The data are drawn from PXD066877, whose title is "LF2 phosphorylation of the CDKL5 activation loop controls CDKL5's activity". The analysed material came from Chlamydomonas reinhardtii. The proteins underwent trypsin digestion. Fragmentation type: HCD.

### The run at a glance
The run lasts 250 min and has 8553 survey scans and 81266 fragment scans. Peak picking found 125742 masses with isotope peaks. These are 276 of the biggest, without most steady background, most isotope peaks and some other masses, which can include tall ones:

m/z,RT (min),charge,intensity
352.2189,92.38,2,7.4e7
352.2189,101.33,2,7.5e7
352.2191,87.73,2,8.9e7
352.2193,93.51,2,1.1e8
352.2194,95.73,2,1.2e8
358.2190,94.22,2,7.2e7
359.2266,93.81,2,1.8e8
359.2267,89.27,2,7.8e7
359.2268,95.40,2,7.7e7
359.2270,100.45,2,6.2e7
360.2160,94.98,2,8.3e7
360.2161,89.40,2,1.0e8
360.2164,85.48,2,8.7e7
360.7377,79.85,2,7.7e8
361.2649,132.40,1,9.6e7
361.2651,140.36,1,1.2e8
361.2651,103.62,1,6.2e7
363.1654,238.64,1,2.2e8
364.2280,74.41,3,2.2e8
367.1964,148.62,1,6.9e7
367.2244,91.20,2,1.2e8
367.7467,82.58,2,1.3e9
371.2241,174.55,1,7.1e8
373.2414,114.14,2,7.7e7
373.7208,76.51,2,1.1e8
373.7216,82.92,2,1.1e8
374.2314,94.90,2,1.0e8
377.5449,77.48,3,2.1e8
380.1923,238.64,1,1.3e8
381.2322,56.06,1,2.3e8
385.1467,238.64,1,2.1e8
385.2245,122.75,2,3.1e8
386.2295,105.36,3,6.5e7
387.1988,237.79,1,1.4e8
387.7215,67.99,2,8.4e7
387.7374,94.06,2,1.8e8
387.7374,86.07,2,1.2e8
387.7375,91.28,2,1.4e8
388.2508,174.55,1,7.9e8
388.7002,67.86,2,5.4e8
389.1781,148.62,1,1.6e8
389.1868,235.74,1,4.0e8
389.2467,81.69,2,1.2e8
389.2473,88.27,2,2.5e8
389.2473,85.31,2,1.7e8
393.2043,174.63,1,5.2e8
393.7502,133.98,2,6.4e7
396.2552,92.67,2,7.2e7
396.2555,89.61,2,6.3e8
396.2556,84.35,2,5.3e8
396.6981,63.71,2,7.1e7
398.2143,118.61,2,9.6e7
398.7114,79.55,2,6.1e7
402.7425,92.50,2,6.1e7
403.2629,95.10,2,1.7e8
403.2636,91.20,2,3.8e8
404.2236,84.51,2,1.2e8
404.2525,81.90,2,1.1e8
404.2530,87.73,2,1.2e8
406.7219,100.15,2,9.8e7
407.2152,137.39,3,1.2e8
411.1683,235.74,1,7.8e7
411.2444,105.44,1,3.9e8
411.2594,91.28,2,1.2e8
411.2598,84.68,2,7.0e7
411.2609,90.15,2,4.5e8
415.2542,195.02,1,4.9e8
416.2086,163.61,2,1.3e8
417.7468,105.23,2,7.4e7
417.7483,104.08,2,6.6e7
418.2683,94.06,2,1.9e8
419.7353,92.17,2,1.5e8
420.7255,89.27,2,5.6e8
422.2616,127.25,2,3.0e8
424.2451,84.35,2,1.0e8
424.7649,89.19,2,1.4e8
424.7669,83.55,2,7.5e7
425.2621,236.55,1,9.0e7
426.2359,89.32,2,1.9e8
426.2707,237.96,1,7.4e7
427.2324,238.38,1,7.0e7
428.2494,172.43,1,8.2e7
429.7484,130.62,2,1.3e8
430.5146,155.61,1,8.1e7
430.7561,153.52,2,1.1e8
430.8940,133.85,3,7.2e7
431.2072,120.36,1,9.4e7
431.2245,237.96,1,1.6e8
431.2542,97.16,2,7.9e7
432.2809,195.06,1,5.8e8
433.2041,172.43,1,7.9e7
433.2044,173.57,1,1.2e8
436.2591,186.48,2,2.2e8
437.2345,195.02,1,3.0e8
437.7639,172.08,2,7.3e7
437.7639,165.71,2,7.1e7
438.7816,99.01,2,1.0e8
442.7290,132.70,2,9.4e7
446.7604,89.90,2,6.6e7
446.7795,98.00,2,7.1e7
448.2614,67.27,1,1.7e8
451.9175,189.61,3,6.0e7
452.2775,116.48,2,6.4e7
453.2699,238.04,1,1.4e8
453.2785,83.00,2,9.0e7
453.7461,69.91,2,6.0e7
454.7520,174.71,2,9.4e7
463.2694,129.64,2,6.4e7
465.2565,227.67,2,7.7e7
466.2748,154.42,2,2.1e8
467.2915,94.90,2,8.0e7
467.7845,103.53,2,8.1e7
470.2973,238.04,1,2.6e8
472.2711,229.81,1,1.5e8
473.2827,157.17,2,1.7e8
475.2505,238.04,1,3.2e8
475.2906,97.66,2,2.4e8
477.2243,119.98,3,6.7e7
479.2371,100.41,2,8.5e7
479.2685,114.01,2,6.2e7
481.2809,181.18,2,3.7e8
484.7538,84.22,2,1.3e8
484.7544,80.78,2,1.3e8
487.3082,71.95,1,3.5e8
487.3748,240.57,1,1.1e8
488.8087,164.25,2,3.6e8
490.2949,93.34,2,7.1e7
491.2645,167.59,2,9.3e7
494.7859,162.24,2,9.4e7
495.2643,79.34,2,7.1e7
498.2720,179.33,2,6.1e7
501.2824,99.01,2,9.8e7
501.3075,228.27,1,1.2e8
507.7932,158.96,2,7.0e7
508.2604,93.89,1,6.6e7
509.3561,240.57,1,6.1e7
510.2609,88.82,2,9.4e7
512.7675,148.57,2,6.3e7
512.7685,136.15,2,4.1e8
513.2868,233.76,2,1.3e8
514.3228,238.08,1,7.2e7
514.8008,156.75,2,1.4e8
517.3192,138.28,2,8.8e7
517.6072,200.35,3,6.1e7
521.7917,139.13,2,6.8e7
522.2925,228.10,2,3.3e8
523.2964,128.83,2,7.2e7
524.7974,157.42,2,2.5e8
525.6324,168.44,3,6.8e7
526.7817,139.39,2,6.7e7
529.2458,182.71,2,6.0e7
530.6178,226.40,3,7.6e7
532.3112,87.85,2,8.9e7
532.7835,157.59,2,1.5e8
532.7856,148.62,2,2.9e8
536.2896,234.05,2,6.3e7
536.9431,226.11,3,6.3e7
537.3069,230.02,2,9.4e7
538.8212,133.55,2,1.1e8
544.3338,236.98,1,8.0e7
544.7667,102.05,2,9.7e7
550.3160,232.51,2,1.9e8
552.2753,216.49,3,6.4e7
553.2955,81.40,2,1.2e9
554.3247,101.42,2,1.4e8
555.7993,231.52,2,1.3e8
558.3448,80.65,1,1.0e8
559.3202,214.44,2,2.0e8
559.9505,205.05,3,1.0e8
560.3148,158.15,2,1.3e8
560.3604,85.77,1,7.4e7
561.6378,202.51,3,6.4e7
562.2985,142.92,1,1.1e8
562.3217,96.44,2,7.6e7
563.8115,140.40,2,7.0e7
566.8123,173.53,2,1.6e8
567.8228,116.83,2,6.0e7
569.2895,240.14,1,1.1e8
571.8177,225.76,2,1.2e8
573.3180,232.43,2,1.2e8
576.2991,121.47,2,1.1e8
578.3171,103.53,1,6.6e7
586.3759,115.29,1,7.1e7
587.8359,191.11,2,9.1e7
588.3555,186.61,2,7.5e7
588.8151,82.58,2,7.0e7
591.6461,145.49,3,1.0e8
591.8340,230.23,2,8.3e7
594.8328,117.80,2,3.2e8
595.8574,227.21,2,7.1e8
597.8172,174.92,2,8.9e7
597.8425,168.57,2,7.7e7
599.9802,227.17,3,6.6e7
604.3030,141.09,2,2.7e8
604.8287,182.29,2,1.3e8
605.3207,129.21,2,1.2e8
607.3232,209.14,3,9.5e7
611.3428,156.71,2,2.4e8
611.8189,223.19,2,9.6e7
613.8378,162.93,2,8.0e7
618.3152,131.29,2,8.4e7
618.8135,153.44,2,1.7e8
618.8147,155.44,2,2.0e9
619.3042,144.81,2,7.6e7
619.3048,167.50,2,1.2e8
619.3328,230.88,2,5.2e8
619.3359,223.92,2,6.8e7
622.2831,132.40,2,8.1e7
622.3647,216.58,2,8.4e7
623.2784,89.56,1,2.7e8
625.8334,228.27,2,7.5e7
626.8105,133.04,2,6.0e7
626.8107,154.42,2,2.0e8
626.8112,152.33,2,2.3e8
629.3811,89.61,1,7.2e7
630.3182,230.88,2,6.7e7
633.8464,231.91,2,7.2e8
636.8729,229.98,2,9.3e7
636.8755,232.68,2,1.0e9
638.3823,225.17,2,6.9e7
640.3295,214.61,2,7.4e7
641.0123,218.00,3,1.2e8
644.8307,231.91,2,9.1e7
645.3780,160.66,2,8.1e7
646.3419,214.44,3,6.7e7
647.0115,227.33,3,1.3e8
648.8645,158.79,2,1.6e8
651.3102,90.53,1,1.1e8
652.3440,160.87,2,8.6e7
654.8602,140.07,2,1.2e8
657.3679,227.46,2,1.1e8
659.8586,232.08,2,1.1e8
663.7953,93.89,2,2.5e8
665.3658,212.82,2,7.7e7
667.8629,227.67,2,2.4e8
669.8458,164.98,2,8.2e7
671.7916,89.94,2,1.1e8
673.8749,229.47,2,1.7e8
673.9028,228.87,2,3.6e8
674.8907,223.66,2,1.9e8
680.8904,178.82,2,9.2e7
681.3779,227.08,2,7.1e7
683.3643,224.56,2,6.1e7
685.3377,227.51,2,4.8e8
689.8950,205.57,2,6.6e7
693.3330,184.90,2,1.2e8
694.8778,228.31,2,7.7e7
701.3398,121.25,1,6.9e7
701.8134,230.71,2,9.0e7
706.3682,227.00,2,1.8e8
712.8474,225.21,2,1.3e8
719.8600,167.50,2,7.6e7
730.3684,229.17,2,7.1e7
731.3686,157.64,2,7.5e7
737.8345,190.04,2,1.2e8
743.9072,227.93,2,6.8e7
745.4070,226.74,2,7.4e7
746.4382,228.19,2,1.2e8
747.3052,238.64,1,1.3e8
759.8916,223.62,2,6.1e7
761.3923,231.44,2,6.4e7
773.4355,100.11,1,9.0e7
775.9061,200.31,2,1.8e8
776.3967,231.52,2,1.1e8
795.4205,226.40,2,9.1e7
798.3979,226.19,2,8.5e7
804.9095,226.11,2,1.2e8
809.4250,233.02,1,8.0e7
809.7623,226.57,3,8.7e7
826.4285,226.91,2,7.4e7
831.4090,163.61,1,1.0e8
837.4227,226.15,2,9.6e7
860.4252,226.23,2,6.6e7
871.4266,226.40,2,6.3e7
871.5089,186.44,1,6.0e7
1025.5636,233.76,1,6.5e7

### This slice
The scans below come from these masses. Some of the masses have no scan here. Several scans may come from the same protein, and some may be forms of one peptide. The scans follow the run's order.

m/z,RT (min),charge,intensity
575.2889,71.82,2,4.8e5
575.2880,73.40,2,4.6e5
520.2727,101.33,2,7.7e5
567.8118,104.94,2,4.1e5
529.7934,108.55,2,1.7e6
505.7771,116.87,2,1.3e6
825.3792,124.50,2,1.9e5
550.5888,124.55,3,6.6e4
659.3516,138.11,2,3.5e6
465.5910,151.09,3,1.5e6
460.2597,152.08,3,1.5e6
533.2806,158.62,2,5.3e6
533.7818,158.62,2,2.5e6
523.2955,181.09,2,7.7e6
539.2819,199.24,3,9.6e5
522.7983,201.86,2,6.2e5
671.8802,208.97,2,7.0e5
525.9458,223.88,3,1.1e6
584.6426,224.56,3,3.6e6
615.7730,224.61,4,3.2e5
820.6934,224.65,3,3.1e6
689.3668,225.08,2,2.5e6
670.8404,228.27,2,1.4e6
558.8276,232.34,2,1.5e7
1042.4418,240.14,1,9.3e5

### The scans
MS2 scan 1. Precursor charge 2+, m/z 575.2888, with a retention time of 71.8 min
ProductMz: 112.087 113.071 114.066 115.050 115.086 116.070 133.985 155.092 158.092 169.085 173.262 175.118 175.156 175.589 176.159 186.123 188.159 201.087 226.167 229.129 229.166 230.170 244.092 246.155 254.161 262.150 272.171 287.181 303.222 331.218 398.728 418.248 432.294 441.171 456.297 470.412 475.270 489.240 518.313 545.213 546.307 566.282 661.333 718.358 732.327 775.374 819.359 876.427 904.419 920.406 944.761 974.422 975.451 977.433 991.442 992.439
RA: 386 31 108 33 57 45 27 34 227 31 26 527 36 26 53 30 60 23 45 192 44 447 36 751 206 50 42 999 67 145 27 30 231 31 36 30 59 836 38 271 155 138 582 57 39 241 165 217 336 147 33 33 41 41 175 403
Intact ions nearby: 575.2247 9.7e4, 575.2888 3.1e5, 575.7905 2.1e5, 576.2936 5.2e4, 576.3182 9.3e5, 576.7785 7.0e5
Annotated peaks: 175.12 (y1+ +R), 246.16 (y2+ +A), 489.24 (y5+ +GGE), 732.33 (y8+ +GAD), 819.36 (y9+ +S), 331.22 (b1+ +[TMT6plex]-T), 418.25 (b2+ +S), 475.27 (b3+ +G), 546.31 (b4+ +A), 661.33 (b5+ +D), 718.36 (b6+ +G), 775.37 (b7+ +G), 904.42 (b8+ +E), 975.45 (b9+ +A), 158.09 (y1-NH3+), 229.13 (y2-NH3+), 303.22 (a1+), 518.31 (a4+), 876.43 (a8+), 566.28 (precursor-H2O++), 115.05 (GG internal), 201.09 (EA internal), 244.09 (GAD internal), 112.09 (immonium R-NH3), 230.17 (tag ion)
Peptide call: [TMT6plex]-TSGADGGEAR (prob. 0.99)

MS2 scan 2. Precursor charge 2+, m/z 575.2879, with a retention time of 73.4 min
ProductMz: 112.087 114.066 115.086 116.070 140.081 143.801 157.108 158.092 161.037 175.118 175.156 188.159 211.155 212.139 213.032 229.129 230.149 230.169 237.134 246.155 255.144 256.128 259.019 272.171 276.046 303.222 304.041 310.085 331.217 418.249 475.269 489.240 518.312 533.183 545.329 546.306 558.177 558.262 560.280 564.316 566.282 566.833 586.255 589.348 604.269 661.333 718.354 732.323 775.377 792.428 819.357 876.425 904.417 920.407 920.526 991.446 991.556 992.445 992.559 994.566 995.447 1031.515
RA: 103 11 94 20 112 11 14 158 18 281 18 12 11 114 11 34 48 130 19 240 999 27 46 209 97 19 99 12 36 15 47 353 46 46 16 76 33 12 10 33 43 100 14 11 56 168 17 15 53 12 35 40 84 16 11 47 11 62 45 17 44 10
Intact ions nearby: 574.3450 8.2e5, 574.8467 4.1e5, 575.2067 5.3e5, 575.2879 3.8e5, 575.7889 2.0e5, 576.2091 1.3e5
Same precursor as scan 1, but 2 min later. Recurring here: scan 1's b6+, b7+, b8+, y1+, y2+, y5+, y8+ and y9+.
Annotated peaks: 175.12 (y1+ +R), 246.16 (y2+ +A), 489.24 (y5+ +GGE), 604.27 (y6+ +D), 732.32 (y8+ +GA), 819.36 (y9+ +S), 331.22 (b1+ +[TMT6plex]-T), 418.25 (b2+ +S), 475.27 (b3+ +G), 546.31 (b4+ +A), 661.33 (b5+ +D), 718.35 (b6+ +G), 775.38 (b7+ +G), 904.42 (b8+ +E), 157.11 (y1-H2O+), 158.09 (y1-NH3+), 229.13 (y2-NH3+), 586.26 (y6-H2O+), 303.22 (a1+), 518.31 (a4+), 876.43 (a8+), 566.28 (precursor-H2O++), 112.09 (immonium R-NH3), 230.17 (tag ion)
Peptide call: [TMT6plex]-TSGADGGEAR (prob. 0.99)

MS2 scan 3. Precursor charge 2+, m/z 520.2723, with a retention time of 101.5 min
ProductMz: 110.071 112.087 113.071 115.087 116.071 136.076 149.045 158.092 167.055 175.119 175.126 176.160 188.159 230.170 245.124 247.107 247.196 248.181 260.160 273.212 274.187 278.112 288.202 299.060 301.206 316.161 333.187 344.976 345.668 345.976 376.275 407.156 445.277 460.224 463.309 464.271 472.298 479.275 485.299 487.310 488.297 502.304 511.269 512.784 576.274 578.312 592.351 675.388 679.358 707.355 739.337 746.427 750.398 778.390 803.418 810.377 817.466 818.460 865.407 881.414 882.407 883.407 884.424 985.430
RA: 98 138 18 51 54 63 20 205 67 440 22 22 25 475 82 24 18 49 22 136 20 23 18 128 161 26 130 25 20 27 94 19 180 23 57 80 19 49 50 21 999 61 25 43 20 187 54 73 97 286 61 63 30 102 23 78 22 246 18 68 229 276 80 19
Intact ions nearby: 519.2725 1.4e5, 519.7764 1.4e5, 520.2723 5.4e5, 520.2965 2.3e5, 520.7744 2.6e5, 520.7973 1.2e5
Annotated peaks: 175.12 (y1+ +R), 333.19 (y3+ +AS), 576.27 (y5+ +NE), 739.34 (y6+ +Y), 301.21 (b1+ +[TMT6plex]-A), 464.27 (b2+ +Y), 578.31 (b3+ +N), 707.36 (b4+ +E), 778.39 (b5+ +A), 158.09 (y1-NH3+), 245.12 (y2-NH3+), 316.16 (y3-NH3+), 273.21 (a1+), 679.36 (a4+), 750.40 (a5+), 511.27 (precursor-H2O++), 407.16 (YNE internal), 112.09 (immonium R-NH3), 136.08 (immonium Y), 230.17 (tag ion)
Peptide call: [TMT6plex]-AYNEASR (prob. 0.80)

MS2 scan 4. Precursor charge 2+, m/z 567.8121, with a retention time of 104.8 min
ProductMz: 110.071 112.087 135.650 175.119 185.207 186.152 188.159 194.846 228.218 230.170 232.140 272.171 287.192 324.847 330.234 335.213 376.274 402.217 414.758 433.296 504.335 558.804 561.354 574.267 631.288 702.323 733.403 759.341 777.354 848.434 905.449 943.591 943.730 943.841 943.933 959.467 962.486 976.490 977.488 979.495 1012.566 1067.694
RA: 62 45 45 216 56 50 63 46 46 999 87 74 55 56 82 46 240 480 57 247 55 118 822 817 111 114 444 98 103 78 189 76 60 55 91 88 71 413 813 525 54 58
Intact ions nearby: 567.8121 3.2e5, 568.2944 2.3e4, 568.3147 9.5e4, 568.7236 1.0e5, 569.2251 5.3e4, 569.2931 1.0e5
Annotated peaks: 376.27 (y1+ +K[TMT6plex]), 433.30 (y2+ +G), 504.34 (y3+ +A), 561.35 (y4+ +G), 733.40 (y6+ +GD), 848.43 (y7+ +D), 287.19 (b1+ +[TMT6plex]-G), 402.22 (b2+ +D), 574.27 (b4+ +GD), 631.29 (b5+ +G), 702.32 (b6+ +A), 759.34 (b7+ +G), 558.80 (precursor-H2O++), 230.17 (tag ion)
Peptide call: [TMT6plex]-GDGDGAGK[TMT6plex] (prob. 0.99)

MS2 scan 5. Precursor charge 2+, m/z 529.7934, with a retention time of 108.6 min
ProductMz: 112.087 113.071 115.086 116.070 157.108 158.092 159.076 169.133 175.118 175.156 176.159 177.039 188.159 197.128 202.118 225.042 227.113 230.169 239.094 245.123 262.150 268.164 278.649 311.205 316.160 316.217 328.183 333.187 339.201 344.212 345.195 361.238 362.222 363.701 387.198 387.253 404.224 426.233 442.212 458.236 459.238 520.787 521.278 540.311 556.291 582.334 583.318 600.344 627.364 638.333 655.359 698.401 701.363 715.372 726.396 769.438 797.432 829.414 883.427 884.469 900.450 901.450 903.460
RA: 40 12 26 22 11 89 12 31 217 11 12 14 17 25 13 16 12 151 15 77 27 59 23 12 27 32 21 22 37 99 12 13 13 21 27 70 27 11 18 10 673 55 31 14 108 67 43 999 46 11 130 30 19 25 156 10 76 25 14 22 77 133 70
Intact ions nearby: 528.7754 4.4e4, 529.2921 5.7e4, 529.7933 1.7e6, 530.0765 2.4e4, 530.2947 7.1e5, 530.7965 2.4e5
Annotated peaks: 175.12 (y1+ +R), 262.15 (y2+ +S), 333.19 (y3+ +A), 404.22 (y4+ +A), 600.34 (y6+ +PV), 715.37 (y7+ +D), 344.21 (b1+ +[TMT6plex]-N), 459.24 (b2+ +D), 556.29 (b3+ +P), 655.36 (b4+ +V), 726.40 (b5+ +A), 797.43 (b6+ +A), 884.47 (b7+ +S), 157.11 (y1-H2O+), 158.09 (y1-NH3+), 245.12 (y2-NH3+), 316.16 (y3-NH3+), 387.20 (y4-NH3+), 582.33 (y6-H2O+), 583.32 (y6-NH3+), 442.21 (b2-NH3+), 638.33 (b4-NH3+), 316.22 (a1+), 627.36 (a4+), 698.40 (a5+), 769.44 (a6+), 520.79 (precursor-H2O++), 521.28 (precursor-NH3++), 159.08 (AS internal), 169.13 (PV-CO internal), 197.13 (PV internal), 268.16 (PVA internal), 339.20 (PVAA internal), 426.23 (PVAAS internal), 112.09 (immonium R-NH3), 230.17 (tag ion)
Peptide call: [TMT6plex]-NDPVAASR (prob. 0.99)

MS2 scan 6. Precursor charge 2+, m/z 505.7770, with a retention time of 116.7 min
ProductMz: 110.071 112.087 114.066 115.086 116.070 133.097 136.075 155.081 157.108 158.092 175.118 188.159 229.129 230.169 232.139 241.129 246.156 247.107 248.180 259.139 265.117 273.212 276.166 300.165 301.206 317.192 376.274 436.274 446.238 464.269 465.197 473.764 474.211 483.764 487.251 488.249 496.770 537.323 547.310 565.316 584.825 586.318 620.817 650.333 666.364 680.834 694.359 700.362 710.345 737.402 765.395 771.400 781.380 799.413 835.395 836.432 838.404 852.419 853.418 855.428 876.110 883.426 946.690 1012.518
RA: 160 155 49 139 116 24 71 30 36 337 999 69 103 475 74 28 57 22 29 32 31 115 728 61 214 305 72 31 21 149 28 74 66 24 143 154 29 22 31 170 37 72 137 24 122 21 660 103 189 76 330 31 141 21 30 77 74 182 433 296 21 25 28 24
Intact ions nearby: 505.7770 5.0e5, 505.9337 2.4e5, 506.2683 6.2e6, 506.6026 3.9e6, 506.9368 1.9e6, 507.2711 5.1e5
Annotated peaks: 175.12 (y1+ +R), 246.16 (y2+ +A), 317.19 (y3+ +A), 446.24 (y4+ +E), 710.35 (y6+ +YT), 301.21 (b1+ +[TMT6plex]-A), 464.27 (b2+ +Y), 565.32 (b3+ +T), 694.36 (b4+ +E), 765.40 (b5+ +A), 836.43 (b6+ +A), 157.11 (y1-H2O+), 158.09 (y1-NH3+), 229.13 (y2-NH3+), 300.17 (y3-NH3+), 547.31 (b3-H2O+), 273.21 (a1+), 436.27 (a2+), 537.32 (a3+), 666.36 (a4+), 737.40 (a5+), 496.77 (precursor-H2O++), 247.11 (YT-H2O internal), 265.12 (YT internal), 465.20 (YTEA internal), 112.09 (immonium R-NH3), 136.08 (immonium Y), 230.17 (tag ion)
Peptide call: [TMT6plex]-AYTEAAR (prob. 0.99)

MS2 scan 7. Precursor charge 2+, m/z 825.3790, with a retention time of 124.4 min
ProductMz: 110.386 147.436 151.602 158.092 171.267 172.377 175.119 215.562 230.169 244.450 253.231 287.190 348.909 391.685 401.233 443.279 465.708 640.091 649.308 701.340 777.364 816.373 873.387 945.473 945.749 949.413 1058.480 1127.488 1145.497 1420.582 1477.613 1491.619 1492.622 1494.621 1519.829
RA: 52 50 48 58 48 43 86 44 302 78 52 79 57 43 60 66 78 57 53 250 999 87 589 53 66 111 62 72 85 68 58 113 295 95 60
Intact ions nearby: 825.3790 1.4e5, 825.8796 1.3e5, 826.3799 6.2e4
Annotated peaks: 175.12 (y1+ +R), 649.31 (y7+), 777.36 (y9+ +GA), 949.41 (y11+ +GD), 287.19 (b1+ +[TMT6plex]-G), 401.23 (b3+ +GG), 701.34 (b7+), 873.39 (b9+ +GD), 1145.50 (b13+), 158.09 (y1-NH3+), 1127.49 (b13-H2O+), 816.37 (precursor-H2O++), 230.17 (tag ion)
Peptide call: [TMT6plex]-GGGGGGEGDGAGSMAAGR (prob. 0.90)

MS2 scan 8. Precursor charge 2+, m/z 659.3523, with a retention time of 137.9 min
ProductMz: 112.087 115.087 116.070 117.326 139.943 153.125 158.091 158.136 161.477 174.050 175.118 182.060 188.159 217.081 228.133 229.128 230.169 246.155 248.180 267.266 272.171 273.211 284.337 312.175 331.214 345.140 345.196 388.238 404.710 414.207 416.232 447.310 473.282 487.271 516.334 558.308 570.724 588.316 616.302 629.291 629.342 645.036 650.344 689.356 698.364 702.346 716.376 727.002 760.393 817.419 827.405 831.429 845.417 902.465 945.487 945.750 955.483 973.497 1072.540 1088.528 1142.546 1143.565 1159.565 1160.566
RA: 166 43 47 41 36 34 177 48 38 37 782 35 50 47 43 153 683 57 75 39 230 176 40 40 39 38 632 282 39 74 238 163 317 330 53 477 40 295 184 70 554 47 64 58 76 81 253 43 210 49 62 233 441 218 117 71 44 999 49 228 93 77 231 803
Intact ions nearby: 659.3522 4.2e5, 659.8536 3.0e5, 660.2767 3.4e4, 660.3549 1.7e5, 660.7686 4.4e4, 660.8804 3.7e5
Annotated peaks: 175.12 (y1+ +R), 246.16 (y2+ +A), 473.28 (y4+ +QV), 689.36 (y6+ +SE), 760.39 (y7+ +A), 831.43 (y8+ +A), 902.47 (y9+ +A), 345.20 (b1+ +[TMT6plex]-D), 416.23 (b2+ +A), 487.27 (b3+ +A), 558.31 (b4+ +A), 629.34 (b5+ +A), 716.38 (b6+ +S), 845.42 (b7+ +E), 1072.54 (b9+ +QV), 158.09 (y1-NH3+), 229.13 (y2-NH3+), 698.36 (b6-H2O+), 827.41 (b7-H2O+), 388.24 (a2+), 817.42 (a7+), 650.34 (precursor-H2O++), 217.08 (SE internal), 228.13 (QV internal), 345.14 (SEQ internal), 112.09 (immonium R-NH3), 230.17 (tag ion)
Peptide call: [TMT6plex]-DAAAASEQVAR (prob. 0.99)

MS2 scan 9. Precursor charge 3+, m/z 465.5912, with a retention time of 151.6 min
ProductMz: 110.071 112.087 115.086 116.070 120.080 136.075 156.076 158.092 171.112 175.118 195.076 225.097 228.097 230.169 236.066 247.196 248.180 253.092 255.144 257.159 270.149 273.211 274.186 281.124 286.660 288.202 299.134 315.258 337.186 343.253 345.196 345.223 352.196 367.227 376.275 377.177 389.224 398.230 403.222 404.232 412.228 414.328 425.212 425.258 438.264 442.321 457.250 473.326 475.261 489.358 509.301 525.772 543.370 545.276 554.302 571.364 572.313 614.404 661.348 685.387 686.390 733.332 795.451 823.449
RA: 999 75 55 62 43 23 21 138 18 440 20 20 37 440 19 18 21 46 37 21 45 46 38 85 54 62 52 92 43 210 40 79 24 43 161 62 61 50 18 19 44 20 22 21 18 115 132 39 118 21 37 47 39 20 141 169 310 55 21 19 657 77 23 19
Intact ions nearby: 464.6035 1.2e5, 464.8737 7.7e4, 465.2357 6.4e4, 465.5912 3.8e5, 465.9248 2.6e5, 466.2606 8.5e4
Annotated peaks: 175.12 (y1+ +R), 274.19 (y2+ +V), 345.22 (y3+ +A), 572.31 (y5+ +P[Oxidation]N), 286.66 (y5++), 343.25 (b1+ +[TMT6plex]-L), 442.32 (b2+ +V), 571.36 (b3+ +E), 686.39 (b4+ +D), 823.45 (b5+ +H), 412.23 (b5++), 525.77 (b7++ +P[Oxidation]N), 158.09 (y1-NH3+), 257.16 (y2-NH3+), 403.22 (b5-H2O++), 315.26 (a1+), 414.33 (a2+), 543.37 (a3+), 795.45 (a5+), 171.11 (AV internal), 225.10 (DH-CO internal), 228.10 (P[Oxidation]N internal), 253.09 (DH internal), 299.13 (P[Oxidation]NA internal), 110.07 (immonium H), 112.09 (immonium R-NH3), 230.17 (tag ion)
Peptide call: [TMT6plex]-LVEDHP[Oxidation]NAVR (prob. 0.50)

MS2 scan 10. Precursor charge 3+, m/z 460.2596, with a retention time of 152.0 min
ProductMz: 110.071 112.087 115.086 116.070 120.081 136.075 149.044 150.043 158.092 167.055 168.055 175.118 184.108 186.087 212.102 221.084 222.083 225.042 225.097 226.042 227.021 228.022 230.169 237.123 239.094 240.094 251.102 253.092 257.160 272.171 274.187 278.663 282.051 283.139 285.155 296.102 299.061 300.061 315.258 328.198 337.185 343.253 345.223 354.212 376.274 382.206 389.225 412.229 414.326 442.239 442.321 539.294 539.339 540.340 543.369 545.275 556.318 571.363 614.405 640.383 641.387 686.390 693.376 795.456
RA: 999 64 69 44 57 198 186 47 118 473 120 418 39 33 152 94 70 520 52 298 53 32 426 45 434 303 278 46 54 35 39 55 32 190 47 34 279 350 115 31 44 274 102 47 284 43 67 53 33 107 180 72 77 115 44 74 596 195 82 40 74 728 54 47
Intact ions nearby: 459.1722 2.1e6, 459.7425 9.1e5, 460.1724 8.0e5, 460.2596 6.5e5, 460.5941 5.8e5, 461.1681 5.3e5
Annotated peaks: 175.12 (y1+ +R), 274.19 (y2+ +V), 345.22 (y3+ +A), 556.32 (y5+ +PN), 278.66 (y5++), 693.38 (y6+ +H), 343.25 (b1+ +[TMT6plex]-L), 442.32 (b2+ +V), 571.36 (b3+ +E), 686.39 (b4+ +D), 412.23 (b5++ +H), 158.09 (y1-NH3+), 257.16 (y2-NH3+), 328.20 (y3-NH3+), 442.24 (y4-NH3+), 539.29 (y5-NH3+), 315.26 (a1+), 414.33 (a2+), 543.37 (a3+), 184.11 (PN-CO internal), 186.09 (NA internal), 212.10 (PN internal), 225.10 (DH-CO internal), 253.09 (DH internal), 283.14 (PNA internal), 285.16 (NAV internal), 382.21 (PNAV internal), 110.07 (immonium H), 112.09 (immonium R-NH3), 230.17 (tag ion)
Peptide call: [TMT6plex]-LVEDHPNAVR (prob. 0.99)

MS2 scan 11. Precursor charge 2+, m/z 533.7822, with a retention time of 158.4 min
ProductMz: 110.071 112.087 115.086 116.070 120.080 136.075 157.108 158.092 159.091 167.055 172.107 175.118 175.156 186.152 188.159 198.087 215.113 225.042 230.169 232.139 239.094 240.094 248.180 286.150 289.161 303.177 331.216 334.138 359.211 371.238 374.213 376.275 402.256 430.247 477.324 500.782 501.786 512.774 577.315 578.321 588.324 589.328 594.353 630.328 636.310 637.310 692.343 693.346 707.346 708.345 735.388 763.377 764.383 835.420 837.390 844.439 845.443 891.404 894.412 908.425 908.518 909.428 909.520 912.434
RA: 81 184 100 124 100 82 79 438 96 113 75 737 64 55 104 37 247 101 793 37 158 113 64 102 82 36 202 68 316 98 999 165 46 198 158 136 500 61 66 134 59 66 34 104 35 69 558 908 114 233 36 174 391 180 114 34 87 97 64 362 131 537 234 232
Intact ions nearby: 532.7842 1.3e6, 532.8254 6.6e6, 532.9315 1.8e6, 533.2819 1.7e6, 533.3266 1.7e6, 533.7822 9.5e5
Annotated peaks: 175.12 (y1+ +R), 232.14 (y2+ +G), 303.18 (y3+ +A), 374.21 (y4+ +A), 636.31 (y6+ +FD), 707.35 (y7+ +A), 359.21 (b1+ +[TMT6plex]-E), 430.25 (b2+ +A), 577.32 (b3+ +F), 692.34 (b4+ +D), 763.38 (b5+ +A), 157.11 (y1-H2O+), 158.09 (y1-NH3+), 215.11 (y2-NH3+), 286.15 (y3-NH3+), 331.22 (a1+), 402.26 (a2+), 735.39 (a5+), 334.14 (AFD internal), 112.09 (immonium R-NH3), 120.08 (immonium F), 230.17 (tag ion), 578.32 (b3+ M+1), 637.31 (y6+ M+1), 693.35 (b4+ M+1), 708.35 (y7+ M+1), 764.38 (b5+ M+1)
Peptide call: [TMT6plex]-EAFDAAGR picked at isotope +1 (prob. 0.99)

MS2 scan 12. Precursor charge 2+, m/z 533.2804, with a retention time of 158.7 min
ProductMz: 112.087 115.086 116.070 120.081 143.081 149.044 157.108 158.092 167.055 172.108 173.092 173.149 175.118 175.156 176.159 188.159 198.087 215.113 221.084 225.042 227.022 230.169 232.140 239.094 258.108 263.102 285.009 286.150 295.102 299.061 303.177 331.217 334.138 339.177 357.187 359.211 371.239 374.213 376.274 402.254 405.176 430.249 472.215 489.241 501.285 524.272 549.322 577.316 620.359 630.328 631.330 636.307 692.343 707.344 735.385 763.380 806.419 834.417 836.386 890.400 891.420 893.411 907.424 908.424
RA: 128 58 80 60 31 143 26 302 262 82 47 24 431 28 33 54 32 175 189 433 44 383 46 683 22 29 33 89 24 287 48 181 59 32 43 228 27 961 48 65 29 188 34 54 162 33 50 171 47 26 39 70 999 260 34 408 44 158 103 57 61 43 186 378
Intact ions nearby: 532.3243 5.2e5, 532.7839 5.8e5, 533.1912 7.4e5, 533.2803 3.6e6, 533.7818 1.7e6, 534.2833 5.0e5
Annotated peaks: 175.12 (y1+ +R), 232.14 (y2+ +G), 303.18 (y3+ +A), 374.21 (y4+ +A), 489.24 (y5+ +D), 636.31 (y6+ +F), 707.34 (y7+ +A), 359.21 (b1+ +[TMT6plex]-E), 430.25 (b2+ +A), 577.32 (b3+ +F), 692.34 (b4+ +D), 763.38 (b5+ +A), 834.42 (b6+ +A), 157.11 (y1-H2O+), 158.09 (y1-NH3+), 215.11 (y2-NH3+), 286.15 (y3-NH3+), 357.19 (y4-NH3+), 472.22 (y5-NH3+), 331.22 (a1+), 402.25 (a2+), 549.32 (a3+), 735.39 (a5+), 806.42 (a6+), 524.27 (precursor-H2O++), 115.09 (AA-CO internal), 143.08 (AA internal), 258.11 (DAA internal), 263.10 (FD internal), 334.14 (AFD internal), 405.18 (AFDA internal), 112.09 (immonium R-NH3), 120.08 (immonium F), 230.17 (tag ion)
Peptide call: [TMT6plex]-EAFDAAGR (prob. 0.99)

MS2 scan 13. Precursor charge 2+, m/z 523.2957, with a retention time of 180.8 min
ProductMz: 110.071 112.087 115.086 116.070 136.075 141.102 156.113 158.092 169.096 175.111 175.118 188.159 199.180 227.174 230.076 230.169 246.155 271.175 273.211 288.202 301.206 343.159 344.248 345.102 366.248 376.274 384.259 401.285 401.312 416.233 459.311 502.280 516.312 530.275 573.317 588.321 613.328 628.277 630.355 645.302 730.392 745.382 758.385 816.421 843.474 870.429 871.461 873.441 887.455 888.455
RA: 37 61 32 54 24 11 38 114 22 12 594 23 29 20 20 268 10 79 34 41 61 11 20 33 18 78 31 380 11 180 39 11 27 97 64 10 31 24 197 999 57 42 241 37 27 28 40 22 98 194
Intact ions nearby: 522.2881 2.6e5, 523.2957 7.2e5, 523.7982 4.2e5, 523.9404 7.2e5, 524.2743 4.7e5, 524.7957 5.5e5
Annotated peaks: 175.12 (y1+ +R), 288.20 (y2+ +L), 401.29 (y3+ +L), 516.31 (y4+ +D), 630.36 (y5+ +N), 745.38 (y6+ +D), 301.21 (b1+ +[TMT6plex]-A), 416.23 (b2+ +D), 530.28 (b3+ +N), 645.30 (b4+ +D), 758.39 (b5+ +L), 871.46 (b6+ +L), 158.09 (y1-NH3+), 271.18 (y2-NH3+), 384.26 (y3-NH3+), 613.33 (y5-NH3+), 628.28 (b4-NH3+), 273.21 (a1+), 502.28 (a3+), 730.39 (a5+), 843.47 (a6+), 199.18 (LL-CO internal), 227.17 (LL internal), 230.08 (DN internal), 343.16 (NDL internal), 345.10 (DND internal), 112.09 (immonium R-NH3), 230.17 (tag ion)
Peptide call: [TMT6plex]-ADNDLLR (prob. 0.99)

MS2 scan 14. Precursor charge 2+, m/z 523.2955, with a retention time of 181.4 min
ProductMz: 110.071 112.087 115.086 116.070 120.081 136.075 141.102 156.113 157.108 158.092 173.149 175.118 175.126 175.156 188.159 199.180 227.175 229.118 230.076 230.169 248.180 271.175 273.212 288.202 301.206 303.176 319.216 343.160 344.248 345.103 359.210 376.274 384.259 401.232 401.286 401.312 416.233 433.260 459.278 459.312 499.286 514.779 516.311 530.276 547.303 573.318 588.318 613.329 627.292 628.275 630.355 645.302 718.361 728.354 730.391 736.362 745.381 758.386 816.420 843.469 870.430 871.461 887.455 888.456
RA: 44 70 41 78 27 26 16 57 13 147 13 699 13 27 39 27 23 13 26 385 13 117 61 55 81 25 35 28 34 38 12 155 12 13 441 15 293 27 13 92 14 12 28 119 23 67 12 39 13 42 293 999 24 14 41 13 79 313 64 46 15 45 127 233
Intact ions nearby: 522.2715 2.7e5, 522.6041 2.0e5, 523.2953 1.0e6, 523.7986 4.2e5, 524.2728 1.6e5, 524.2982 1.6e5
Same precursor as scan 13. The peaks in common include scan 13's b5+, b6+, y1+, y2+, y3+, y4+, y5+ and y6+.
Annotated peaks: 175.12 (y1+ +R), 288.20 (y2+ +L), 401.29 (y3+ +L), 516.31 (y4+ +D), 630.36 (y5+ +N), 745.38 (y6+ +D), 301.21 (b1+ +[TMT6plex]-A), 416.23 (b2+ +D), 530.28 (b3+ +N), 645.30 (b4+ +D), 758.39 (b5+ +L), 871.46 (b6+ +L), 157.11 (y1-H2O+), 158.09 (y1-NH3+), 271.18 (y2-NH3+), 384.26 (y3-NH3+), 499.29 (y4-NH3+), 613.33 (y5-NH3+), 728.35 (y6-NH3+), 627.29 (b4-H2O+), 628.28 (b4-NH3+), 273.21 (a1+), 730.39 (a5+), 843.47 (a6+), 514.78 (precursor-NH3++), 199.18 (LL-CO internal), 227.18 (LL internal), 229.12 (DL internal), 230.08 (DN internal), 343.16 (NDL internal), 345.10 (DND internal), 112.09 (immonium R-NH3), 230.17 (tag ion)
Peptide call: [TMT6plex]-ADNDLLR (prob. 0.99)

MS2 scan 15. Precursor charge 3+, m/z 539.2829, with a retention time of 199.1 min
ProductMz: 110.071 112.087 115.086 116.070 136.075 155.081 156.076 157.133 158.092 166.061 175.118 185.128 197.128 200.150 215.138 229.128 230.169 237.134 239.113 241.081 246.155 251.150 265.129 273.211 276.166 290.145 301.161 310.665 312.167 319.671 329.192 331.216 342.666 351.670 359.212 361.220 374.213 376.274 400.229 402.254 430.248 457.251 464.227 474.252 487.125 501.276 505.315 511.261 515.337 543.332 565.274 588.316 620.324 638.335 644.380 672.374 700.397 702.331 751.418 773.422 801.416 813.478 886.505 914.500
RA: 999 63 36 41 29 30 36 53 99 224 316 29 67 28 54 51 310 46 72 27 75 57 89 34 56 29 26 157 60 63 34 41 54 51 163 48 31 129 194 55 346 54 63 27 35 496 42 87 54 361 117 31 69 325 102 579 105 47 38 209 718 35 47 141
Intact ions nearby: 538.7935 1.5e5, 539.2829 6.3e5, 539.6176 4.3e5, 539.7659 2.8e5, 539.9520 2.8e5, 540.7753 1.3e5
Annotated peaks: 175.12 (y1+ +R), 246.16 (y2+ +A), 464.23 (y4+ +AM[Oxidation]), 565.27 (y5+ +T), 702.33 (y6+ +H), 351.67 (y6++), 359.21 (b1+ +[TMT6plex]-E), 430.25 (b2+ +A), 543.33 (b3+ +L), 672.37 (b4+ +E), 801.42 (b5+ +E), 914.50 (b6+ +I), 158.09 (y1-NH3+), 229.13 (y2-NH3+), 329.19 (y3-CH4SO+), 400.23 (y4-CH4SO+), 501.28 (y5-CH4SO+), 638.34 (y6-CH4SO+), 319.67 (y6-CH4SO++), 342.67 (y6-H2O++), 751.42 (y7-CH4SO+), 331.22 (a1+), 402.25 (a2+), 515.34 (a3+), 644.38 (a4+), 773.42 (a5+), 886.51 (a6+), 157.13 (AL-CO internal), 185.13 (AL internal), 239.11 (HT internal), 251.15 (IH internal), 110.07 (immonium H), 112.09 (immonium R-NH3), 230.17 (tag ion)
Peptide call: [TMT6plex]-EALEEIHTAM[Oxidation]AR (prob. 0.99)

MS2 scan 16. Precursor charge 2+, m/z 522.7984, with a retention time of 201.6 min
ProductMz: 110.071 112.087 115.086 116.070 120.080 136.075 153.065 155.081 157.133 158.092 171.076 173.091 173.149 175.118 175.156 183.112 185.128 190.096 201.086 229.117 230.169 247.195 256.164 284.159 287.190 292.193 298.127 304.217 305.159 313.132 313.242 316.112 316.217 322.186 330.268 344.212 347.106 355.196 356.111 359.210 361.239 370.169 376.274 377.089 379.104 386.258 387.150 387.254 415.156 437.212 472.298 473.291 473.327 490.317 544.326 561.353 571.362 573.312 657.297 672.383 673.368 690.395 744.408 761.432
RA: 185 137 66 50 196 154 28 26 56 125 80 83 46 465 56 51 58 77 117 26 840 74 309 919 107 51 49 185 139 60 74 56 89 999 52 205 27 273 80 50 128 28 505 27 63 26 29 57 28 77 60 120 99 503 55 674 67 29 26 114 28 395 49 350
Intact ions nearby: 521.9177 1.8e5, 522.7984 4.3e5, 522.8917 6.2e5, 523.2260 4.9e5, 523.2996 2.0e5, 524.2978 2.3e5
Annotated peaks: 376.27 (y1+ +K[TMT6plex]), 690.40 (y4+ +QDA), 761.43 (y5+ +A), 171.08 (b1+ +[Acetyl]-Q), 284.16 (b2+ +L), 355.20 (b3+ +A), 544.33 (y3-H2O+), 672.38 (y4-H2O+), 673.37 (y4-NH3+), 744.41 (y5-NH3+), 256.16 (a2+), 230.17 (tag ion)
Peptide call: [Acetyl]-QLAQDAK[TMT6plex] (prob. 0.40)

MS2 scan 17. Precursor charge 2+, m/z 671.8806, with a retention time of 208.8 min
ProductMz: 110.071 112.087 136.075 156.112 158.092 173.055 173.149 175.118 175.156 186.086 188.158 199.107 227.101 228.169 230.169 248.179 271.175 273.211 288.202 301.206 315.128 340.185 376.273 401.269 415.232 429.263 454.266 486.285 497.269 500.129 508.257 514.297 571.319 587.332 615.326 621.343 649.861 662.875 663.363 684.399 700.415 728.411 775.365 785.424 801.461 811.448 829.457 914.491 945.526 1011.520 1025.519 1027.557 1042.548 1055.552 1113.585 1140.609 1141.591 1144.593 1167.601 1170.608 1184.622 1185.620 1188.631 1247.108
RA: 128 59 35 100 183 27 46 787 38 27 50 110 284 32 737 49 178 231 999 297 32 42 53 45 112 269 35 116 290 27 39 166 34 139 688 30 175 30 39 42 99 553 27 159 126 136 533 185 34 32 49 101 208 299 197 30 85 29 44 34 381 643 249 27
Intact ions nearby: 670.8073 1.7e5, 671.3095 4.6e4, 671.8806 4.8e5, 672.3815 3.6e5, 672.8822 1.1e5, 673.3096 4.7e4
Annotated peaks: 175.12 (y1+ +R), 288.20 (y2+ +L), 514.30 (y4+ +PE), 914.49 (y8+), 1042.55 (y9+ +Q), 301.21 (b1+ +[TMT6plex]-A), 429.26 (b2+ +Q), 486.29 (b3+ +G), 615.33 (b4+ +E), 728.41 (b5+ +L), 829.46 (b6+ +T), 1055.55 (b8+ +PE), 158.09 (y1-NH3+), 271.18 (y2-NH3+), 497.27 (y4-NH3+), 1025.52 (y9-NH3+), 811.45 (b6-H2O+), 273.21 (a1+), 401.27 (a2+), 587.33 (a4+), 700.42 (a5+), 801.46 (a6+), 1027.56 (a8+), 662.88 (precursor-H2O++), 663.36 (precursor-NH3++), 186.09 (QG internal), 199.11 (TP internal), 227.10 (PE internal), 315.13 (QGE internal), 340.19 (PEL internal), 112.09 (immonium R-NH3), 230.17 (tag ion)
Peptide call: [TMT6plex]-AQGELTPELR (prob. 0.99)

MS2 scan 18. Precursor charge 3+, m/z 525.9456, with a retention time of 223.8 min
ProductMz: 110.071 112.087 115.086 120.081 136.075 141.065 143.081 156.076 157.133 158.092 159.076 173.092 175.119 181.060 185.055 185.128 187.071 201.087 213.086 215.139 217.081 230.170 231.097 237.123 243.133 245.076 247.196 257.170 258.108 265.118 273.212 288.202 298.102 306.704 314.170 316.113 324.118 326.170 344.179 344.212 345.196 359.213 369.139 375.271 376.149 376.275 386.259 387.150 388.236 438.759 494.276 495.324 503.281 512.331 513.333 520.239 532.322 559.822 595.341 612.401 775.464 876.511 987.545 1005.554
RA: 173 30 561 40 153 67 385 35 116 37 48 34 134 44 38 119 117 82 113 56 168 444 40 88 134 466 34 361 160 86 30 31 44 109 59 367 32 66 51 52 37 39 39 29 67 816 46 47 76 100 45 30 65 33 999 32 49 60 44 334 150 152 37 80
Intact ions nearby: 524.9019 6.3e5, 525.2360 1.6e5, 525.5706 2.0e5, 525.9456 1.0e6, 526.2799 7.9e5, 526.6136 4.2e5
Annotated peaks: 376.28 (y1+ +K[TMT6plex]), 513.33 (y2+ +H), 257.17 (y2++), 612.40 (y3+ +V), 306.70 (y3++), 775.46 (y4+ +Y), 388.24 (y4++), 876.51 (y5+ +T), 438.76 (y5++), 1005.55 (y6+ +E), 503.28 (y6++), 559.82 (y7++ +L), 595.34 (y8++ +A), 143.08 (b2+ +AA), 258.11 (b3+ +D), 387.15 (b4+ +E), 495.32 (y2-H2O+), 987.55 (y6-H2O+), 494.28 (y6-H2O++), 369.14 (b4-H2O+), 115.09 (a2+), 157.13 (AL-CO internal), 159.08 (AD-CO internal), 173.09 (EA-CO internal), 185.13 (AL internal), 187.07 (AD internal), 201.09 (EA internal), 213.09 (ET-H2O internal), 215.14 (LE-CO internal), 217.08 (DE-CO internal), 231.10 (ET internal), 237.12 (TY-CO internal), 243.13 (LE internal), 245.08 (DE internal), 265.12 (TY internal), 298.10 (ADE-H2O internal), 314.17 (EAL internal), 316.11 (ADE internal), 326.17 (LET-H2O internal), 344.18 (LET internal), 110.07 (immonium H), 136.08 (immonium Y), 230.17 (tag ion)
Peptide call: AADEALETYVHK[TMT6plex] (prob. 0.99)

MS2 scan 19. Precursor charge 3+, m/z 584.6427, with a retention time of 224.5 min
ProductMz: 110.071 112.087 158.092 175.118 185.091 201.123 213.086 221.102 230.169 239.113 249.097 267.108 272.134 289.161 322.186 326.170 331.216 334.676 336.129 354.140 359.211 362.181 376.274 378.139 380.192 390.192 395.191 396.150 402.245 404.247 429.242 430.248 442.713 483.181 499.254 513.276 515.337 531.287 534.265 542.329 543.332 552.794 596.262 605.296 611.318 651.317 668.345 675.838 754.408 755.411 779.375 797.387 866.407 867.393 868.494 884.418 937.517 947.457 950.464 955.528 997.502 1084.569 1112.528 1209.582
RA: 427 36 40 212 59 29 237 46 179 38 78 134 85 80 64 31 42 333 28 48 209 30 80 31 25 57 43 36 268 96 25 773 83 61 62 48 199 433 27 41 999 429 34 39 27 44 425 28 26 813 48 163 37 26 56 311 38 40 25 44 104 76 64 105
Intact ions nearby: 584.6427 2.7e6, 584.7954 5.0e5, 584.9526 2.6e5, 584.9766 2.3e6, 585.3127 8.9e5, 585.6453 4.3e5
Annotated peaks: 175.12 (y1+ +R), 289.16 (y2+ +N), 402.25 (y3+ +I), 531.29 (y4+ +E), 668.35 (y5+ +H), 334.68 (y5++), 797.39 (y6+ +E), 884.42 (y7+ +S), 442.71 (y7++), 997.50 (y8+ +L), 499.25 (y8++), 1112.53 (y9+ +D), 1209.58 (y10+ +P), 605.30 (y10++), 359.21 (b1+ +[TMT6plex]-E), 430.25 (b2+ +A), 543.33 (b3+ +I), 755.41 (b5+ +PD), 868.49 (b6+ +L), 955.53 (b7+ +S), 1084.57 (b8+ +E), 611.32 (b9++ +H), 675.84 (b10++ +E), 158.09 (y1-NH3+), 272.13 (y2-NH3+), 513.28 (y4-H2O+), 651.32 (y5-NH3+), 779.38 (y6-H2O+), 390.19 (y6-H2O++), 866.41 (y7-H2O+), 867.39 (y7-NH3+), 937.52 (b7-H2O+), 331.22 (a1+), 515.34 (a3+), 185.09 (PD-CO internal), 201.12 (LS internal), 213.09 (PD internal), 239.11 (EH-CO internal), 249.10 (EH-H2O internal), 267.11 (EH internal), 326.17 (IPD internal), 336.13 (SEH-H2O internal), 354.14 (SEH internal), 362.18 (HEI-H2O internal), 378.14 (EHE-H2O internal), 380.19 (HEI internal), 396.15 (EHE internal), 483.18 (SEHE internal), 110.07 (immonium H), 112.09 (immonium R-NH3), 230.17 (tag ion)
Peptide call: [TMT6plex]-EAIPDLSEHEINR (prob. 0.99)

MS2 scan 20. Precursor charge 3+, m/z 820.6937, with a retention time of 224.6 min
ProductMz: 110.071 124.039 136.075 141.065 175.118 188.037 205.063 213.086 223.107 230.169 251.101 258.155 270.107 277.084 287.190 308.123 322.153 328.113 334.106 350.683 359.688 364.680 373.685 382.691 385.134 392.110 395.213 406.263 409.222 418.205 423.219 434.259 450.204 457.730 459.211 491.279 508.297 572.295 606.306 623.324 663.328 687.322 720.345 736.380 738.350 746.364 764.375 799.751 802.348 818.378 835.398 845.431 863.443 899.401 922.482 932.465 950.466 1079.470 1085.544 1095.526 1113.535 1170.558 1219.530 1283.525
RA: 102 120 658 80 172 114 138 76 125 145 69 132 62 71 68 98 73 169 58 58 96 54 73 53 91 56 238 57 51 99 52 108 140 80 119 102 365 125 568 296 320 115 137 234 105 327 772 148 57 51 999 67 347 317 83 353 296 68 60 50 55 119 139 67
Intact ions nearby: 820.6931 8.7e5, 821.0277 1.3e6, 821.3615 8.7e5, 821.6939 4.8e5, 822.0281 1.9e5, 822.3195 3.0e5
Annotated peaks: 175.12 (y1+ +R), 322.15 (y2+ +M[Oxidation]), 459.21 (y3+ +H), 572.30 (y4+ +I), 687.32 (y5+ +D), 802.35 (y6+ +D), 899.40 (y7+ +P), 450.20 (y7++), 287.19 (b1+ +[TMT6plex]-G), 434.26 (b2+ +F), 491.28 (b3+ +G), 606.31 (b4+ +D), 663.33 (b5+ +G), 764.38 (b6+ +T), 863.44 (b7+ +V), 950.47 (b8+ +S), 1113.54 (b9+ +Y), 1170.56 (b10+ +G), 258.16 (y2-CH4SO+), 395.21 (y3-CH4SO+), 508.30 (y4-CH4SO+), 623.32 (y5-CH4SO+), 738.35 (y6-CH4SO+), 835.40 (y7-CH4SO+), 418.21 (y7-CH4SO++), 1079.47 (y9-CH4SO+), 1283.53 (y11-CH4SO+), 746.36 (b6-H2O+), 845.43 (b7-H2O+), 932.47 (b8-H2O+), 1095.53 (b9-H2O+), 406.26 (a2+), 736.38 (a6+), 922.48 (a8+), 1085.54 (a9+), 205.06 (GM[Oxidation] internal), 213.09 (DP internal), 223.11 (SY-CO internal), 251.10 (SY internal), 277.08 (M[Oxidation]E internal), 308.12 (SYG internal), 328.11 (DPD internal), 334.11 (GM[Oxidation]E internal), 392.11 (M[Oxidation]ED internal), 110.07 (immonium H), 136.08 (immonium Y), 230.17 (tag ion)
Peptide call: [TMT6plex]-GFGDGTVSYGM[Oxidation]EDPDDIHM[Oxidation]R (prob. 0.99)

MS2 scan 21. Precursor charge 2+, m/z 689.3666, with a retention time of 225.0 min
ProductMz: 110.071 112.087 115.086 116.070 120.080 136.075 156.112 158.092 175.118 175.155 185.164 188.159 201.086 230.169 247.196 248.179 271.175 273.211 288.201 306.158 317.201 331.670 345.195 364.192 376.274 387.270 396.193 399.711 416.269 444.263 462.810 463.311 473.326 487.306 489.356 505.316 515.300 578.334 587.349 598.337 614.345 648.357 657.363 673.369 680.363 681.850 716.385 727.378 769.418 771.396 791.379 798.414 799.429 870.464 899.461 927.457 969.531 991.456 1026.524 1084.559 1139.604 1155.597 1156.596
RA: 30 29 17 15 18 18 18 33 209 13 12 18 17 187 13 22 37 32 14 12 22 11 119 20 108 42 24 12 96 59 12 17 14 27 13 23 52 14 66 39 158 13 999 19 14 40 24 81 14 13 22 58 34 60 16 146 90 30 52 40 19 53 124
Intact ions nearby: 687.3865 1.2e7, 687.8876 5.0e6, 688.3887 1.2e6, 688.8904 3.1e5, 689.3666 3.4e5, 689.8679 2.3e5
Annotated peaks: 175.12 (y1+ +R), 288.20 (y2+ +L), 387.27 (y3+ +V), 587.35 (y5+ +AE), 716.39 (y6+ +E), 345.20 (b1+ +[TMT6plex]-D), 444.26 (b2+ +V), 515.30 (b3+ +A), 791.38 (b5+ +M[Oxidation]E), 991.46 (b7+ +AE), 158.09 (y1-NH3+), 271.18 (y2-NH3+), 799.43 (y7-CH4SO+), 870.46 (y8-CH4SO+), 969.53 (y9-CH4SO+), 598.34 (b4-CH4SO+), 727.38 (b5-CH4SO+), 798.41 (b6-CH4SO+), 927.46 (b7-CH4SO+), 1026.52 (b8-CH4SO+), 1139.60 (b9-CH4SO+), 317.20 (a1+), 416.27 (a2+), 487.31 (a3+), 657.36 (precursor-CH4SO++), 680.36 (precursor-H2O++), 112.09 (immonium R-NH3), 230.17 (tag ion)
Peptide call: [TMT6plex]-DVAM[Oxidation]EAEVLR (prob. 0.99)

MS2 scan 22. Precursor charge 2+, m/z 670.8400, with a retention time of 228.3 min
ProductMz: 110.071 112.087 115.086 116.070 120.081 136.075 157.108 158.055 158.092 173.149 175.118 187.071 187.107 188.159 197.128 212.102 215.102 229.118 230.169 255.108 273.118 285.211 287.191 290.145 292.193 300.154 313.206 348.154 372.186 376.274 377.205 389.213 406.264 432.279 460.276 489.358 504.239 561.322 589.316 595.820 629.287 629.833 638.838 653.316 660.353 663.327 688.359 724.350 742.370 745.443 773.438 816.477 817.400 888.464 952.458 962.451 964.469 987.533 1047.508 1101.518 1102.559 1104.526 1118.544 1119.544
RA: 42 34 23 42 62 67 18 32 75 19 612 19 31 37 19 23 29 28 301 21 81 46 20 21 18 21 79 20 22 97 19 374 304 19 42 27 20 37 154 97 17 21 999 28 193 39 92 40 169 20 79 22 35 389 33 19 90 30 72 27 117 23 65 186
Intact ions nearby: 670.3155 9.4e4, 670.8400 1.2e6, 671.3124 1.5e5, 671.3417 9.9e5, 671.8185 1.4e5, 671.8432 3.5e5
Annotated peaks: 175.12 (y1+ +R), 290.15 (y2+ +D), 389.21 (y3+ +V), 504.24 (y4+ +D), 688.36 (y6+ +AL), 817.40 (y7+ +E), 964.47 (y8+ +F), 377.21 (b1+ +[TMT6plex]-M[Oxidation]), 653.32 (b3+ +FE), 724.35 (b4+ +A), 952.46 (b6+ +LD), 157.11 (y1-H2O+), 158.09 (y1-NH3+), 273.12 (y2-NH3+), 372.19 (y3-NH3+), 460.28 (b2-CH4SO+), 589.32 (b3-CH4SO+), 660.35 (b4-CH4SO+), 773.44 (b5-CH4SO+), 888.46 (b6-CH4SO+), 987.53 (b7-CH4SO+), 1102.56 (b8-CH4SO+), 638.84 (precursor-CH4SO++), 300.15 (ALD internal), 348.15 (FEA internal), 112.09 (immonium R-NH3), 120.08 (immonium F), 230.17 (tag ion)
Peptide call: [TMT6plex]-M[Oxidation]FEALDVDR (prob. 0.99)

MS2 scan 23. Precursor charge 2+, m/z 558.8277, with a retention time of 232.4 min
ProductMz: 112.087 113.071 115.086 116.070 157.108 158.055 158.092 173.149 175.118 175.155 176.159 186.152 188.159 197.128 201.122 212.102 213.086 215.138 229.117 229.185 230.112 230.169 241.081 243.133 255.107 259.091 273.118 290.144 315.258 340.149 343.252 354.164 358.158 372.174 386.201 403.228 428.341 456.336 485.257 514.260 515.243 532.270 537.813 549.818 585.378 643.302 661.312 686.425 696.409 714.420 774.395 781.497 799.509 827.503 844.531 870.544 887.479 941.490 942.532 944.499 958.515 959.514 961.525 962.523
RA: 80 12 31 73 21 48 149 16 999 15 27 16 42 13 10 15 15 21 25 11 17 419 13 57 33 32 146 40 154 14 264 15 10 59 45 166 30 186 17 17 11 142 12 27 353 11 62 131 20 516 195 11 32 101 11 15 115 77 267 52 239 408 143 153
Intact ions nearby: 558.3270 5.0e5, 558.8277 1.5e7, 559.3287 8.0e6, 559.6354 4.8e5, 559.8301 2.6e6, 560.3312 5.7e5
Annotated peaks: 175.12 (y1+ +R), 290.14 (y2+ +D), 403.23 (y3+ +L), 532.27 (y4+ +E), 661.31 (y5+ +E), 774.40 (y6+ +L), 343.25 (b1+ +[TMT6plex]-L), 456.34 (b2+ +L), 585.38 (b3+ +E), 714.42 (b4+ +E), 827.50 (b5+ +L), 942.53 (b6+ +D), 157.11 (y1-H2O+), 158.09 (y1-NH3+), 273.12 (y2-NH3+), 386.20 (y3-NH3+), 514.26 (y4-H2O+), 515.24 (y4-NH3+), 643.30 (y5-H2O+), 696.41 (b4-H2O+), 315.26 (a1+), 428.34 (a2+), 686.43 (a4+), 799.51 (a5+), 549.82 (precursor-H2O++), 201.12 (LD-CO internal), 215.14 (LE-CO internal), 229.12 (LD internal), 241.08 (EE-H2O internal), 243.13 (LE internal), 259.09 (EE internal), 340.15 (ELD-H2O internal), 354.16 (LEE-H2O internal), 358.16 (ELD internal), 372.17 (LEE internal), 485.26 (LEEL internal), 112.09 (immonium R-NH3), 230.17 (tag ion)
Peptide call: [TMT6plex]-LLEELDR (prob. 0.99)

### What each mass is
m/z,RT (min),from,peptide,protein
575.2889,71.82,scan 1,[TMT6plex]-TSGADGGEAR,Uncharacterized protein (A0A2K3CZ84)
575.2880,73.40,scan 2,[TMT6plex]-TSGADGGEAR,Uncharacterized protein (A0A2K3CZ84)
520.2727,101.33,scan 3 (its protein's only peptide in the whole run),[TMT6plex]-AYNEASR (uncertain),"PAS domain-containing protein (A0A2K3D0V2), if the peptide is right (rests on one peptide)"
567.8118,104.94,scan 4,[TMT6plex]-GDGDGAGK[TMT6plex],PAS domain-containing protein (A0A2K3DRY5)
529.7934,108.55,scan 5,[TMT6plex]-NDPVAASR,PAS domain-containing protein (A0A2K3DRY5)
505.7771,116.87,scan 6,[TMT6plex]-AYTEAAR,PAS domain-containing protein (A0A2K3DRY5)
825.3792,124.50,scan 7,[TMT6plex]-GGGGGGEGDGAGSMAAGR,PAS domain-containing protein (A0A2K3DRY5)
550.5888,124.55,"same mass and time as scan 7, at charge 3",[TMT6plex]-GGGGGGEGDGAGSMAAGR,PAS domain-containing protein (A0A2K3DRY5)
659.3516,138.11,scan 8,[TMT6plex]-DAAAASEQVAR,DUF4476 domain-containing protein (A0A2K3D9F4)
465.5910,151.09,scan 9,[TMT6plex]-LVEDHP[Oxidation]NAVR (only a guess),"Uncharacterized protein (A0A2K3CZ84), if the peptide is right"
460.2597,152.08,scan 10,[TMT6plex]-LVEDHPNAVR,Uncharacterized protein (A0A2K3CZ84)
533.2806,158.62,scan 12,[TMT6plex]-EAFDAAGR,DUF4476 domain-containing protein (A0A2K3D9F4)
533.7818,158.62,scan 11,[TMT6plex]-EAFDAAGR picked at isotope +1,DUF4476 domain-containing protein (A0A2K3D9F4)
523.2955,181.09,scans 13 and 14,[TMT6plex]-ADNDLLR,EF-hand domain-containing protein (A0A2K3E450)
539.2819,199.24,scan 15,[TMT6plex]-EALEEIHTAM[Oxidation]AR,EF-hand domain-containing protein (A0A2K3E450)
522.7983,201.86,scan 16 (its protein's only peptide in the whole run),[Acetyl]-QLAQDAK[TMT6plex] (only a guess),"LPS1m, if the peptide is right (rests on one peptide)"
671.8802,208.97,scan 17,[TMT6plex]-AQGELTPELR,EF-hand domain-containing protein (A0A2K3E450)
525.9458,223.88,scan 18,AADEALETYVHK[TMT6plex],EF-hand domain-containing protein (A0A2K3E450)
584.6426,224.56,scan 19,[TMT6plex]-EAIPDLSEHEINR,Uncharacterized protein (A0A2K3CZ84)
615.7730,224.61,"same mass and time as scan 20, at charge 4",[TMT6plex]-GFGDGTVSYGM[Oxidation]EDPDDIHM[Oxidation]R,UBCX
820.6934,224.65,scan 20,[TMT6plex]-GFGDGTVSYGM[Oxidation]EDPDDIHM[Oxidation]R,UBCX
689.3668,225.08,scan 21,[TMT6plex]-DVAM[Oxidation]EAEVLR,DUF4476 domain-containing protein (A0A2K3D9F4)
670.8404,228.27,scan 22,[TMT6plex]-M[Oxidation]FEALDVDR,Uncharacterized protein (A0A2K3CZ84)
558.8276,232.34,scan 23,[TMT6plex]-LLEELDR,UBCX
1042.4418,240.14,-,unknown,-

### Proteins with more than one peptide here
- Scans 1, 2, 10, 19 and 22: 4 peptides of Uncharacterized protein (CHLRE_13g564500v5, A0A2K3CZ84). These scans cover residues 110-119, 388-409 and 502-511 of its 1042 residues. Scan 9 may belong here too.
- Scans 4, 5, 6 and 7: 4 peptides of PAS domain-containing protein (CHLRE_05g233650v5, A0A2K3DRY5). These scans cover residues 582-596, 1359-1366 and 1900-1917 of its 2315 residues.
- Scans 8, 11, 12 and 21: 3 peptides of DUF4476 domain-containing protein (CHLRE_10g424600v5, A0A2K3D9F4). These scans cover residues 461-470, 1466-1476 and 1758-1765 of its 1919 residues.
- Scans 13, 14, 15, 17 and 18: 4 peptides of EF-hand domain-containing protein (CHLRE_02g141700v5, A0A2K3E450). These scans cover residues 424-435, 459-468, 580-591 and 677-683 of its 971 residues.
- Scans 20 and 23: 2 peptides of Ubiquitin-conjugating enzyme E2 isoform (UBCX, Q8VZX3). These scans cover residues 11-17 and 21-40 of its 139 residues.